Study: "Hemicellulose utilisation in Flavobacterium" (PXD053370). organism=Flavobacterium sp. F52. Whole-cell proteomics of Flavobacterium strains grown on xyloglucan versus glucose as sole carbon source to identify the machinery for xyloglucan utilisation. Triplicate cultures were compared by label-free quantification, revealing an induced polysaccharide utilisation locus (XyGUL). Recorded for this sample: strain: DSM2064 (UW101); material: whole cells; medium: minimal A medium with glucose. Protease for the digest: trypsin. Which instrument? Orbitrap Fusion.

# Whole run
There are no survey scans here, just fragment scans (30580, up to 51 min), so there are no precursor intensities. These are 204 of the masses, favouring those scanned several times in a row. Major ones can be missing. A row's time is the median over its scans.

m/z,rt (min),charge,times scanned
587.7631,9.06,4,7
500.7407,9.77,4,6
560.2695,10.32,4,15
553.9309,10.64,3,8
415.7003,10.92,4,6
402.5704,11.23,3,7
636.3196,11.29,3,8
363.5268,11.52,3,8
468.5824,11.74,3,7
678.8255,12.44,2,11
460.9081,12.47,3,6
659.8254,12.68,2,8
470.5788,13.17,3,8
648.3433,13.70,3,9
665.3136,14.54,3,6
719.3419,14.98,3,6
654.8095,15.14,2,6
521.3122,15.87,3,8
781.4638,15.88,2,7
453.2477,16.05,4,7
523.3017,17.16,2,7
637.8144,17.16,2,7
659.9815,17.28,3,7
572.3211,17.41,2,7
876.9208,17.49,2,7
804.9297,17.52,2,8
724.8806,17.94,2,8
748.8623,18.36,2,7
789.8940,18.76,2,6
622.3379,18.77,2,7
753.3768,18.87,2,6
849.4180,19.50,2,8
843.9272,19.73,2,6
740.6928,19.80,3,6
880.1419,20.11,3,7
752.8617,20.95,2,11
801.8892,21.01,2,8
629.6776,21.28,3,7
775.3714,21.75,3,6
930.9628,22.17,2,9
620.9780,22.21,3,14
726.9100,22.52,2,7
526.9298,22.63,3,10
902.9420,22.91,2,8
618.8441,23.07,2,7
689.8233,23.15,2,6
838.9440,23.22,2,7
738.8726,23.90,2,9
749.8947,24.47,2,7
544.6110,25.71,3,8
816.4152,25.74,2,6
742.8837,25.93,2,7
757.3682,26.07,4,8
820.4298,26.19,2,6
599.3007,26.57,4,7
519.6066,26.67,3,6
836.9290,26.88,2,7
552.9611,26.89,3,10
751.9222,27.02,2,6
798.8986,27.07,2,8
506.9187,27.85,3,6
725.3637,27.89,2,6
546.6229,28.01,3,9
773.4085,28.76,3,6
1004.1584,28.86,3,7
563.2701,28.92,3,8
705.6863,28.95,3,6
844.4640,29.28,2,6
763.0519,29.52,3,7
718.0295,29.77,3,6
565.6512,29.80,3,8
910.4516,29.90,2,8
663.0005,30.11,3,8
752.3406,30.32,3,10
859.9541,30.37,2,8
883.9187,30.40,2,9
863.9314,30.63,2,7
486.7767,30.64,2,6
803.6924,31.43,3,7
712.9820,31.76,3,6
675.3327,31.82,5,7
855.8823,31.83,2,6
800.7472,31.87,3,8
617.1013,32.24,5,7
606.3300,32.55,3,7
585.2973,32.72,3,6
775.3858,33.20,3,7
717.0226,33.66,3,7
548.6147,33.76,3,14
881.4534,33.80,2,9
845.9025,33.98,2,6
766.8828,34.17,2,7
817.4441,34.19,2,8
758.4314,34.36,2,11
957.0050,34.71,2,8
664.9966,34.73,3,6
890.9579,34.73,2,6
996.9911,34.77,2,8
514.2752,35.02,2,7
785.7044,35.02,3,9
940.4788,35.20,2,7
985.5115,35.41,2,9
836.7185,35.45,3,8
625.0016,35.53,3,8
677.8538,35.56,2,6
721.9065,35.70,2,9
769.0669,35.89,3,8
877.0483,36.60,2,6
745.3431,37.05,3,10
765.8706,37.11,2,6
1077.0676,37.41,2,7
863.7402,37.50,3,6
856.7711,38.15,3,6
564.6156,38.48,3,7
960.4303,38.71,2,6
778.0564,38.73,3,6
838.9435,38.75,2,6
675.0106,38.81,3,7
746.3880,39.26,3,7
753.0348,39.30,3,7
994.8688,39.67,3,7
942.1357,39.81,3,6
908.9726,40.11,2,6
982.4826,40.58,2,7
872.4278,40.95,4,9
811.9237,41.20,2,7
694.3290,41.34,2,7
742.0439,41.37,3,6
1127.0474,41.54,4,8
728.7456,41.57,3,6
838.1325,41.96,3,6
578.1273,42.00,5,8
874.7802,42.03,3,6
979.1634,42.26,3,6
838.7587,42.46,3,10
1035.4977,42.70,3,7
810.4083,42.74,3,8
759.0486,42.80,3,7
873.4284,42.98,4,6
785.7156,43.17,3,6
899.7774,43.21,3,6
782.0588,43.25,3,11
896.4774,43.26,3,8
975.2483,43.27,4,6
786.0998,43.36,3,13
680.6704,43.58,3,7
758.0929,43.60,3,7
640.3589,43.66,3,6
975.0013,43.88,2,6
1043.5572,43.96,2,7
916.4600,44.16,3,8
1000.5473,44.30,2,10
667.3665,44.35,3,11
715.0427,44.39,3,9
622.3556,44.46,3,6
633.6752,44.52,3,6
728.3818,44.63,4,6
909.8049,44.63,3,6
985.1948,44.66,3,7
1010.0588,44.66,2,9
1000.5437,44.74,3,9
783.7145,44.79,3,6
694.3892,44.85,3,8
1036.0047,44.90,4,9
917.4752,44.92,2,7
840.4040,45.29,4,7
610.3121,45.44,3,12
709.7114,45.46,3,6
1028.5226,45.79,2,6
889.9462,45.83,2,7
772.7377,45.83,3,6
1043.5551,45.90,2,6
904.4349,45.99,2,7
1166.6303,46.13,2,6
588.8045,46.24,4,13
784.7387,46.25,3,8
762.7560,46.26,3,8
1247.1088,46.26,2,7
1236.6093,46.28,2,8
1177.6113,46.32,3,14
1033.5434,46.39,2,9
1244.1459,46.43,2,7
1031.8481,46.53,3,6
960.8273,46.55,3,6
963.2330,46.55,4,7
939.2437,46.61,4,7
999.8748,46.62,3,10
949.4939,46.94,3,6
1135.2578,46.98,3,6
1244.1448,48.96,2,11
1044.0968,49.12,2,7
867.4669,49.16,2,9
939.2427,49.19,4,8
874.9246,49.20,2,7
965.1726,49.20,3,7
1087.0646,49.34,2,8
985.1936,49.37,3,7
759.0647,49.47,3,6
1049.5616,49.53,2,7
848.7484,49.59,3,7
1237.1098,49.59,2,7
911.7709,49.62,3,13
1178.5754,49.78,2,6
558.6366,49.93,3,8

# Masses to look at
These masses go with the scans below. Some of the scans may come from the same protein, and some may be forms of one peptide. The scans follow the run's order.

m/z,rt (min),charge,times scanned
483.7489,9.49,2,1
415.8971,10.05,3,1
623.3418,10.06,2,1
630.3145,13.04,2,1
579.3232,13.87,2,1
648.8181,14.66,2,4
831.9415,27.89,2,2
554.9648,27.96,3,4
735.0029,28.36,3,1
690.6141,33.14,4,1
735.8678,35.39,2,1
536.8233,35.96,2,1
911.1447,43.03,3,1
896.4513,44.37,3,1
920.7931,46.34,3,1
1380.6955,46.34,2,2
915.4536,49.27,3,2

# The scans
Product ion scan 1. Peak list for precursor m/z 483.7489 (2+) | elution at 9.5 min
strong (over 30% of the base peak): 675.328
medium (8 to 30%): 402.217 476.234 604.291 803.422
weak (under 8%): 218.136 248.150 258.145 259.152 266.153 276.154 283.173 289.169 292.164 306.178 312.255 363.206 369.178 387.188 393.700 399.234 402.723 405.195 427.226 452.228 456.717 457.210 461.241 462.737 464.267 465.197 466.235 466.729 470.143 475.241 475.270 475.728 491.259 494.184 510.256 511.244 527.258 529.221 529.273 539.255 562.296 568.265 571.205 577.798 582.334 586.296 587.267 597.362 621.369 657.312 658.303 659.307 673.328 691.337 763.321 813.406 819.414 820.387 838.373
Identified fragments:
258.15 → y2-H2O
276.15 → y2
292.16 → b2
387.19 → y3-H2O
393.70 → y7-NH3^2
399.23 → KAQA internal
402.22 → y7^2
405.20 → y3
476.23 → y4
491.26 → b4
562.30 → b5
587.27 → y5-NH3
604.29 → y5
657.31 → y6-H2O
658.30 → y6-NH3
673.33 → b6-H2O
675.33 → y6
691.34 → b6
803.42 → y7
820.39 → b7
Sequence: YKAQAEEK
Confidence in the match: firm
Protein: Outer membrane protein (NU08_0593, A0A444W1T4, Flavobacterium anhuiense)

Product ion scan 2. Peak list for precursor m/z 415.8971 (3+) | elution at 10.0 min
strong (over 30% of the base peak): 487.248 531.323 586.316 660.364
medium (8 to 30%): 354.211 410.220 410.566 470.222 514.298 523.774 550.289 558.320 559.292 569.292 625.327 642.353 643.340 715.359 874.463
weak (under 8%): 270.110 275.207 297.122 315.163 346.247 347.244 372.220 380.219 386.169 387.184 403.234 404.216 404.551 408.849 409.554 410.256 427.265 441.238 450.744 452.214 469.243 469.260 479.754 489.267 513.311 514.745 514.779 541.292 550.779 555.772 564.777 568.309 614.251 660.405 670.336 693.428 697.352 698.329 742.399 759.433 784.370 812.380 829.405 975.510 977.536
Identified fragments:
275.21 → y2
346.25 → y3
354.21 → b4-H2O
372.22 → b4
380.22 → y7^2
386.17 → ENAA internal
387.18 → ATDV internal
410.22 → precursor-NH3^3
469.24 → b5-H2O
470.22 → b5-NH3
487.25 → b5
514.30 → y5-NH3
514.78 → y10-H2O^2
523.77 → y10^2
531.32 → y5
541.29 → b11-H2O^2
550.29 → b11^2
550.78 → y11-NH3^2
558.32 → a6
559.29 → y11^2
568.31 → b6-H2O
569.29 → b6-NH3
586.32 → b6
642.35 → y6-H2O
643.34 → y6-NH3
660.36 → y6
697.35 → b7-H2O
698.33 → b7-NH3
715.36 → b7
742.40 → y7-NH3
759.43 → y7
812.38 → b8-NH3
829.41 → b8
874.46 → y8
975.51 → y9
Sequence: KAATDVENAAKK
Confidence in the match: firm

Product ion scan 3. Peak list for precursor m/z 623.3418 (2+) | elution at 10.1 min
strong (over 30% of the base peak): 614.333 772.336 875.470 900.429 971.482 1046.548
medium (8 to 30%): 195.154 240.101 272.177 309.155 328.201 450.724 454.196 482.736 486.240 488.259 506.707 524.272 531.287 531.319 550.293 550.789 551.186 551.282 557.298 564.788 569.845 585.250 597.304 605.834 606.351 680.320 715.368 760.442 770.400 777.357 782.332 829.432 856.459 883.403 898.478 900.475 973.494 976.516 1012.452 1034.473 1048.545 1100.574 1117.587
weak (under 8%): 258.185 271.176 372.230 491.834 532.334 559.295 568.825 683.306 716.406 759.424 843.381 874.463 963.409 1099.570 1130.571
Same neutral mass as scan 2, at another charge and at about the same time. Recurring here: that scan's b7, b11^2, y5, y7, y8 and y11^2.
Identified fragments:
258.19 → y2-NH3
271.18 → b3
372.23 → b4
450.72 → b9^2
486.24 → b10^2
488.26 → y9^2
531.32 → y5
550.29 → b11^2
550.79 → y11-NH3^2
559.30 → y11^2
614.33 → precursor-H2O^2
715.37 → b7
759.42 → y7
856.46 → y8-H2O
874.46 → y8
883.40 → b9-NH3
900.43 → b9
971.48 → b10
1046.55 → y10
1099.57 → b11
1100.57 → y11-NH3
1117.59 → y11
Sequence: KAATDVENAAKK
Confidence in the match: firm

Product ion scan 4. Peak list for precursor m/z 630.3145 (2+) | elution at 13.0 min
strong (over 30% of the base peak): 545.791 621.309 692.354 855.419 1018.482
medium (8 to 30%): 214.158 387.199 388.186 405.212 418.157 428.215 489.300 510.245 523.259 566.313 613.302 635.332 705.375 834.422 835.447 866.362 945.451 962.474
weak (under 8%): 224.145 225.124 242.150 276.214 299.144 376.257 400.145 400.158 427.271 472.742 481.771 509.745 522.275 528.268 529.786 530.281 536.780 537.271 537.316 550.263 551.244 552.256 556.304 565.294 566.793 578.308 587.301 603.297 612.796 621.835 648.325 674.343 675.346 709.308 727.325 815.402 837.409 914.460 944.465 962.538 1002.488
Identified fragments:
214.16 → a2
225.12 → b2-NH3
242.15 → b2
376.26 → y3
387.20 → b3-H2O
388.19 → b3-NH3
405.21 → b3
428.22 → y8^2
509.75 → y9^2
550.26 → b4-H2O
551.24 → b4-NH3
578.31 → y5
621.31 → precursor-H2O^2
635.33 → y6
674.34 → y7-H2O
692.35 → y7
837.41 → y8-H2O
855.42 → y8
866.36 → b8-H2O
1018.48 → y9
Sequence: QIYYGGSDTKK
Confidence in the match: firm

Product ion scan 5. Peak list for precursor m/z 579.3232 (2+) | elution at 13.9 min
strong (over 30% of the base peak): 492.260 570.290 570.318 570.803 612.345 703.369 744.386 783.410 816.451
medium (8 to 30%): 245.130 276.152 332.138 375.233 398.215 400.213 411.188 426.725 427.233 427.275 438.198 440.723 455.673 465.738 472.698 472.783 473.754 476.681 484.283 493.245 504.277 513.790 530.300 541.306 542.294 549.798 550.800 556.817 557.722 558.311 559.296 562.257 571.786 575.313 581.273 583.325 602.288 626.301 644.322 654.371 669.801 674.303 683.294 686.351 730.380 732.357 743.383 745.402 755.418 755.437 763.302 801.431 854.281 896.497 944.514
Identified fragments:
375.23 → y3
400.21 → y7-NH3^2
492.26 → b9^2
504.28 → y4
542.29 → y9-NH3^2
570.32 → precursor-H2O^2
570.80 → precursor-NH3^2
575.31 → y5
583.33 → b5
654.37 → b6
686.35 → y6-NH3
703.37 → y6
755.42 → a7
783.41 → b7
816.45 → y7
896.50 → b8
944.51 → y8
Sequence: GRQLQAEISR
Confidence in the match: firm
Protein: Outer membrane protein (NU08_0593, A0A444W1T4, Flavobacterium anhuiense)

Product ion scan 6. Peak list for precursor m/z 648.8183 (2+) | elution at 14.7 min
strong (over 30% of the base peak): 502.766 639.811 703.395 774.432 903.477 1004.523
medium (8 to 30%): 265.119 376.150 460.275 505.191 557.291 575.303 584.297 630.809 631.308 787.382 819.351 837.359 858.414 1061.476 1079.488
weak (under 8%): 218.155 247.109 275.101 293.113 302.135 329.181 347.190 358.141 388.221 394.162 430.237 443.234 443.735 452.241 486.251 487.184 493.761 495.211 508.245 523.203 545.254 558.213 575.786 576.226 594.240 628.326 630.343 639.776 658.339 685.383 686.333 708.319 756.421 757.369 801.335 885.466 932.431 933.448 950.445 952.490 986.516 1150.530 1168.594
Identified fragments:
265.12 → a2
275.10 → b2-H2O
293.11 → b2
302.14 → TEA internal
329.18 → y3-H2O
347.19 → y3
376.15 → b3-H2O
394.16 → b3
443.23 → y8-H2O^2
452.24 → y8^2
460.28 → y4
486.25 → KDLE internal
493.76 → y9-H2O^2
495.21 → a4
502.77 → y9^2
505.19 → b4-H2O
523.20 → b4
557.29 → y5-H2O
575.30 → y5
575.79 → y10-NH3^2
576.23 → b5-H2O
584.30 → y10^2
594.24 → b5
639.81 → precursor-H2O^2
685.38 → y6-H2O
703.40 → y6
756.42 → y7-H2O
774.43 → y7
819.35 → b7-H2O
837.36 → b7
885.47 → y8-H2O
903.48 → y8
932.43 → b8-H2O
950.45 → b8
986.52 → y9-H2O
1004.52 → y9
1061.48 → b9-H2O
1079.49 → b9
1150.53 → b10
Sequence: EYTEAKDLEAK
Confidence in the match: firm
Protein: Outer membrane protein (NU08_0593, A0A444W1T4, Flavobacterium anhuiense)

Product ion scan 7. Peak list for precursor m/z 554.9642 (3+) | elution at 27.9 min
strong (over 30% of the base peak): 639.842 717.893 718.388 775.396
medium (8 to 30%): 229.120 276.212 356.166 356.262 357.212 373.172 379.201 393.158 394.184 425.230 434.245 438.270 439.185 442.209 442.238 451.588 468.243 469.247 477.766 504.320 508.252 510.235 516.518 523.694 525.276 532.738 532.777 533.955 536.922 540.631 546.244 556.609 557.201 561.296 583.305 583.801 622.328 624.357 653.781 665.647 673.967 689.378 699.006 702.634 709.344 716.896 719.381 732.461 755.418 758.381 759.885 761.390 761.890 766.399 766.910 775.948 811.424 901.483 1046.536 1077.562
Identified fragments:
229.12 → b2
356.26 → y3-H2O
357.21 → EVK internal
373.17 → DGVT internal
442.24 → y7-H2O^2
468.24 → b5-H2O
532.78 → y8^2
639.84 → y10^2
689.38 → y11^2
717.89 → y12^2
766.40 → y13-H2O^2
775.40 → y13^2
901.48 → y7
1046.54 → y8-H2O
Sequence: LDGVTLYFNHEVKK
Confidence in the match: good

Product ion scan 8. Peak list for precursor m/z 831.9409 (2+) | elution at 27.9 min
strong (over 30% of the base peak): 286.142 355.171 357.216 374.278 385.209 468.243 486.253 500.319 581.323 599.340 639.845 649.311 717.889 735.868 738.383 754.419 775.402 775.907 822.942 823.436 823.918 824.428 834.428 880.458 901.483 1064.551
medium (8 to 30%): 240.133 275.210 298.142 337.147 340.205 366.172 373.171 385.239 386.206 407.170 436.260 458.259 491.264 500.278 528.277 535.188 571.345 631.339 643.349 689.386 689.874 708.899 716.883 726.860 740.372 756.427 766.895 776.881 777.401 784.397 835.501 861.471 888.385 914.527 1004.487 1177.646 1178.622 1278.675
The same neutral mass as scan 7, in a different charge state and at about the same time. The peaks in common include that scan's y7, y10^2, y11^2, y12^2 and y13^2.
Identified fragments:
275.21 → y2
286.14 → b3
373.17 → DGVT internal
374.28 → y3
385.21 → b4
458.26 → a5
468.24 → b5-H2O
486.25 → b5
571.35 → a6
581.32 → b6-H2O
599.34 → b6
631.34 → y10-NH3^2
639.85 → y10^2
689.39 → y11^2
708.90 → y12-H2O^2
717.89 → y12^2
754.42 → y6
766.90 → y13-NH3^2
775.40 → y13^2
775.91 → y13^2 iso1
822.94 → precursor-H2O^2
823.44 → precursor-NH3^2
901.48 → y7
1064.55 → y8
1177.65 → y9
1278.68 → y10
Sequence: LDGVTLYFNHEVKK
Confidence in the match: firm

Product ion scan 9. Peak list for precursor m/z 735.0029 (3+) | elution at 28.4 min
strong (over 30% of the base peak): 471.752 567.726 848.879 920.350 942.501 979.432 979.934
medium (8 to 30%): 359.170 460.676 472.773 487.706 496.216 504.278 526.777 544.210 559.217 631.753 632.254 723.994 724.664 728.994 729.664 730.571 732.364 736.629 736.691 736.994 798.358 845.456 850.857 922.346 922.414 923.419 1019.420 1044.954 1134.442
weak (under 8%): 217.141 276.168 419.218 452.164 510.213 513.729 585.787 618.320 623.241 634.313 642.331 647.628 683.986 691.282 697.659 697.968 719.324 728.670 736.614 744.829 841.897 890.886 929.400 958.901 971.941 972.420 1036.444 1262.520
Identified fragments: none made
Sequence: unassigned
Several fragments fit a peptide of similar m/z: DYHQFDNVDQPINNPYPK (3+, m/z 735.34): y4 504.28, b5 691.28, y6 732.36, y7 845.46, b7 920.35, y8 942.50, b8 1019.42, b9 1134.44

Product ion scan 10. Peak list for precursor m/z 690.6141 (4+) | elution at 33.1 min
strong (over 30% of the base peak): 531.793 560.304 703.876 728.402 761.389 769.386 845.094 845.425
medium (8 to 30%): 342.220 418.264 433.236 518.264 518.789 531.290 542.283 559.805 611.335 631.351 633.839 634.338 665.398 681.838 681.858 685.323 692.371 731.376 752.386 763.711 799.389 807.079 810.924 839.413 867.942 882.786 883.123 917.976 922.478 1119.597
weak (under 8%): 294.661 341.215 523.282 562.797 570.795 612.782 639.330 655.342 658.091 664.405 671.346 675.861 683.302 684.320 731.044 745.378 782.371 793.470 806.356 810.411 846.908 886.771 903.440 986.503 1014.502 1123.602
Identified fragments:
341.22 → b3
433.24 → y9^2
518.26 → y6
611.34 → y13^2
631.35 → y7
703.88 → y16^2
728.40 → y8
731.04 → y23^3
731.38 → y23^3 iso1
752.39 → y17-H2O^2
761.39 → y17^2
769.39 → y24^3
807.08 → y25^3
810.41 → b16-H2O^2
810.92 → y18^2
845.09 → y26^3
845.43 → y26^3 iso1
867.94 → y19^2
882.79 → y27^3
883.12 → y27^3 iso1
922.48 → y10
Sequence: ILNLDNDKVNVN[+0.9840]GGAVSLGHPLGASGAR
Confidence in the match: firm
Protein: acetyl-CoA C-acetyltransferase (SAMN02927916_2615, A0ABY0LSV9, Flavobacterium anhuiense)

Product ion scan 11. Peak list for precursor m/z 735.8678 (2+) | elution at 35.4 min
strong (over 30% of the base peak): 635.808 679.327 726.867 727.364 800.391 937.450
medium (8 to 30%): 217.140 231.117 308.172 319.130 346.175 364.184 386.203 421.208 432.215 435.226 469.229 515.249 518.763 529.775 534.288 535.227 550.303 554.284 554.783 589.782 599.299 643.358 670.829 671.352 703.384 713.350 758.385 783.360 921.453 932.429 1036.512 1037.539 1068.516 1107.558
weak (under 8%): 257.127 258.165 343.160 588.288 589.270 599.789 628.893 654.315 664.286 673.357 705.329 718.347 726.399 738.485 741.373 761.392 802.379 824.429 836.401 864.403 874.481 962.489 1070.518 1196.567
Identified fragments:
308.17 → AVH internal
346.18 → b3-H2O
364.18 → b3
386.20 → y3-NH3
421.21 → SYAV internal
435.23 → b4
469.23 → y7^2
518.76 → y8^2
534.29 → b5
535.23 → HSYF internal
550.30 → y4
554.28 → y9^2
554.78 → y9^2 iso1
589.78 → b10-H2O^2
635.81 → y10^2
643.36 → a6
654.32 → b11-NH3^2
670.83 → y11-NH3^2
671.35 → b6
679.33 → y11^2
713.35 → y5
726.87 → precursor-H2O^2
727.36 → precursor-NH3^2
758.39 → b7
783.36 → y6-NH3
800.39 → y6
921.45 → b8
937.45 → y7
1036.51 → y8
1068.52 → b9
1107.56 → y9
1196.57 → b10
Sequence: LSYAVHSYFQQK
Confidence in the match: firm

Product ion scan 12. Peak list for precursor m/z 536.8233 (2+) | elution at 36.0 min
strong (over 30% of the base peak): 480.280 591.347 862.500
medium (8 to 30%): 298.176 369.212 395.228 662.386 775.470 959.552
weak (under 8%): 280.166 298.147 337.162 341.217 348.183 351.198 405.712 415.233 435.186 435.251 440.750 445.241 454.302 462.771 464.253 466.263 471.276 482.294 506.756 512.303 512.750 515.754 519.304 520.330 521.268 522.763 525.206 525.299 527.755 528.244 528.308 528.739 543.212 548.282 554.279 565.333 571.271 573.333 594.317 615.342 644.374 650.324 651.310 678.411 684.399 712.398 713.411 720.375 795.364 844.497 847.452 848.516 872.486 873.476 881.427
Identified fragments:
280.17 → b3-H2O
298.18 → b3
369.21 → PSLA internal
395.23 → y3
415.23 → APVF internal
445.24 → PVFT internal
454.30 → a5
466.26 → PSLAP internal
471.28 → y9-H2O^2
480.28 → y9^2
482.29 → b5
528.31 → precursor-NH3^2
565.33 → PSLAPV internal
573.33 → y5-H2O
591.35 → y5
644.37 → y6-H2O
662.39 → y6
678.41 → b7
775.47 → y7
844.50 → y8-H2O
862.50 → y8
959.55 → y9
Sequence: IPSLAPVFTK
Confidence in the match: firm
Protein: acetyl-CoA C-acetyltransferase (SAMN02927916_2615, A0ABY0LSV9, Flavobacterium anhuiense)

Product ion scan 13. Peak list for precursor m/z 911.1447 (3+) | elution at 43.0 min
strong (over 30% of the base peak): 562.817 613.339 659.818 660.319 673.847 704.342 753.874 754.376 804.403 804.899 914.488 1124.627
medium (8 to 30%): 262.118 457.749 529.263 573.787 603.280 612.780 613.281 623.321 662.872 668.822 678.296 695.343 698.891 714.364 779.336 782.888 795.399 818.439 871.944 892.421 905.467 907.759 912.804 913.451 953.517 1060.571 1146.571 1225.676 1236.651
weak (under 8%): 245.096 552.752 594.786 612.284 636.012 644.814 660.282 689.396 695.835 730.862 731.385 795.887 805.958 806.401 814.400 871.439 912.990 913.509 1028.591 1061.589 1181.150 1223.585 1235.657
Identified fragments:
262.12 → b2
457.75 → y9^2
562.82 → y11^2
613.34 → y12^2
660.28 → b6-H2O
662.87 → y13^2
779.34 → b7
892.42 → b8
905.47 → precursor-NH3^3
914.49 → y9
1124.63 → y11
1225.68 → y12
1235.66 → y24^2
Sequence: FNPTSMTITETIAVTPLPLSNDAAVK
Confidence in the match: good

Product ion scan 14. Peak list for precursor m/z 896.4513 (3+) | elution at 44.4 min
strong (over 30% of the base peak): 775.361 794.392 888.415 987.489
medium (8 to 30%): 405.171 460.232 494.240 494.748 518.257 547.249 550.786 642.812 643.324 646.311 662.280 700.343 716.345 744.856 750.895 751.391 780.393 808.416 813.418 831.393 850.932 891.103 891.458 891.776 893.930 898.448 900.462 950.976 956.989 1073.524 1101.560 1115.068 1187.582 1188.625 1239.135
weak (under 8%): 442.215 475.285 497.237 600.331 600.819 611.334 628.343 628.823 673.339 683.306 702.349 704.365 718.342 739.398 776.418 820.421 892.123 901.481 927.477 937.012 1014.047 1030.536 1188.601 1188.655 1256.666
Identified fragments:
405.17 → y3
442.22 → b5-H2O
494.24 → y9^2
518.26 → y4
547.25 → b6
550.79 → y10^2
600.33 → y11^2
628.82 → y12^2
646.31 → y5
662.28 → b7
750.90 → y14^2
751.39 → y14^2 iso1
775.36 → b8
831.39 → y7
888.42 → y8
891.46 → y17-H2O^2
900.46 → y17^2
927.48 → b10-H2O
956.99 → y18^2
987.49 → y9
1073.52 → b11
1187.58 → b12
1256.67 → y12
Sequence: AVMSASDILGQNPFGVIVGNAQLDDR
Confidence in the match: firm

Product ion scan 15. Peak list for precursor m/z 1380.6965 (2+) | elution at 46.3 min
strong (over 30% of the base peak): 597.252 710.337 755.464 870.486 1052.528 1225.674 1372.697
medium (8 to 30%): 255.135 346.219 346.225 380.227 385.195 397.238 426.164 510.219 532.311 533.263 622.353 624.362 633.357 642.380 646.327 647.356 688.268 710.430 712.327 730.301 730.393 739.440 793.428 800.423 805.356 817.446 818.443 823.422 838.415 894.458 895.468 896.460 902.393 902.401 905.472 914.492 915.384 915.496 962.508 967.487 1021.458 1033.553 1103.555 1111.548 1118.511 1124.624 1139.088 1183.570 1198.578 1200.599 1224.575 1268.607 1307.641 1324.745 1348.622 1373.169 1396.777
Identified fragments:
510.22 → y4
597.25 → y5
642.38 → b6
710.34 → y6
755.46 → b7
823.42 → y7
870.49 → b8
894.46 → y8
895.47 → y8 iso1
1033.55 → b9
1052.53 → y10
1103.56 → b10-NH3
1183.57 → y11
1307.64 → y13-H2O
Sequence: LITSLNLDYSDSIAAMSAAILSM[+15.9949]SEK
Confidence in the match: good

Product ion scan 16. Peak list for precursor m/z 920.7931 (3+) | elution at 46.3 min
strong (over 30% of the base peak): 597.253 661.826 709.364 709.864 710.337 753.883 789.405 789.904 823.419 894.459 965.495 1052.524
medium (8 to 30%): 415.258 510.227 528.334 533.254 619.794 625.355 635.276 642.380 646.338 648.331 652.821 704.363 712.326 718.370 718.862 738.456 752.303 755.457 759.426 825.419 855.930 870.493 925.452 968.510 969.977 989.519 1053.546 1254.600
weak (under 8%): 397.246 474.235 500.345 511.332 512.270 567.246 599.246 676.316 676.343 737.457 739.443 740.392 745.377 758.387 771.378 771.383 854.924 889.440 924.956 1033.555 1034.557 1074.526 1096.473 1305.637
The same neutral mass as scan 15, at another charge and at about the same time. Shared peaks include scan 15's b8, b9, y4, y5, y6, y7, y8 and y10.
Identified fragments:
397.25 → b4-H2O
415.26 → b4
500.35 → a5
510.23 → y4
528.33 → b5
533.25 → y5-CH4SO
597.25 → y5
625.36 → b6-NH3
642.38 → b6
646.34 → y6-CH4SO
710.34 → y6
737.46 → b7-H2O
755.46 → b7
759.43 → y7-CH4SO
823.42 → y7
870.49 → b8
894.46 → y8
965.50 → y9
1033.56 → b9
1034.56 → b9 iso1
1052.52 → y10
1254.60 → y12
Sequence: LITSLNLDYSDSIAAMSAAILSM[+15.9949]SEK
Confidence in the match: firm

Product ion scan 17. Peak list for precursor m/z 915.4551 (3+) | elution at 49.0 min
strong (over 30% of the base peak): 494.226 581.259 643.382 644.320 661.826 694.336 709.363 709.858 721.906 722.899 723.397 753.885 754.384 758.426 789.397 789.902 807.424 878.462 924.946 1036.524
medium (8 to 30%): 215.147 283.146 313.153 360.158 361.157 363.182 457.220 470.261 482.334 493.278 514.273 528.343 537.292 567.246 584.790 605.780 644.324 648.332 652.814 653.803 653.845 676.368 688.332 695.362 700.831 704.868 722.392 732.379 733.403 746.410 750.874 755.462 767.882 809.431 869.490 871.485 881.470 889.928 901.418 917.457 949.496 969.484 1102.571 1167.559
Relative to scan 16, the neutral mass is about 16.01 Da lighter. The peaks in common include that scan's b5 and b7. Shifted by that mass: scan 16's y6 to 694.34, y8 to 878.46, y9 to 949.50, y10 to 1036.52.
Identified fragments:
363.18 → y3
494.23 → y4
528.34 → b5
581.26 → y5
694.34 → y6
755.46 → b7
807.42 → y7
878.46 → y8
949.50 → y9
1036.52 → y10
1102.57 → b10-H2O
1167.56 → y11
Sequence: LITSLNLDYSDSIAAMSAAILSMSEK
Confidence in the match: good

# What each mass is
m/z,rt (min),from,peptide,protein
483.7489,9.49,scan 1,YKAQAEEK,Outer membrane protein (A0A444W1T4)
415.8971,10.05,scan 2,KAATDVENAAKK,-
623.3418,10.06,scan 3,KAATDVENAAKK,-
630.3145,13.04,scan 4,QIYYGGSDTKK,-
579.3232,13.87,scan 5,GRQLQAEISR,Outer membrane protein (A0A444W1T4)
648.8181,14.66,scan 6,EYTEAKDLEAK,Outer membrane protein (A0A444W1T4)
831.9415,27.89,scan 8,LDGVTLYFNHEVKK,-
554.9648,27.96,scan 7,LDGVTLYFNHEVKK,-
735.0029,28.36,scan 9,unlabelled,-
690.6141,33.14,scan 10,ILNLDNDKVNVN[+0.9840]GGAVSLGHPLGASGAR,acetyl-CoA C-acetyltransferase (A0ABY0LSV9)
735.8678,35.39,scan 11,LSYAVHSYFQQK,-
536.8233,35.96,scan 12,IPSLAPVFTK,acetyl-CoA C-acetyltransferase (A0ABY0LSV9)
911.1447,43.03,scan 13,FNPTSMTITETIAVTPLPLSNDAAVK,-
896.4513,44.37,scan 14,AVMSASDILGQNPFGVIVGNAQLDDR,-
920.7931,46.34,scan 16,LITSLNLDYSDSIAAMSAAILSM[+15.9949]SEK,-
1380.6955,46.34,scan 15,LITSLNLDYSDSIAAMSAAILSM[+15.9949]SEK,-
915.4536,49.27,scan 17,LITSLNLDYSDSIAAMSAAILSMSEK,-

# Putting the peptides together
- Scans 1, 5 and 6: 3 peptides of Outer membrane protein (NU08_0593, A0A444W1T4, Flavobacterium anhuiense). These scans cover residues 51-79 of its 206 residues.
- Scans 10 and 12: 2 peptides of acetyl-CoA C-acetyltransferase (SAMN02927916_2615, A0ABY0LSV9, Flavobacterium anhuiense). These scans cover residues 228-237 and 329-356 of its 392 residues.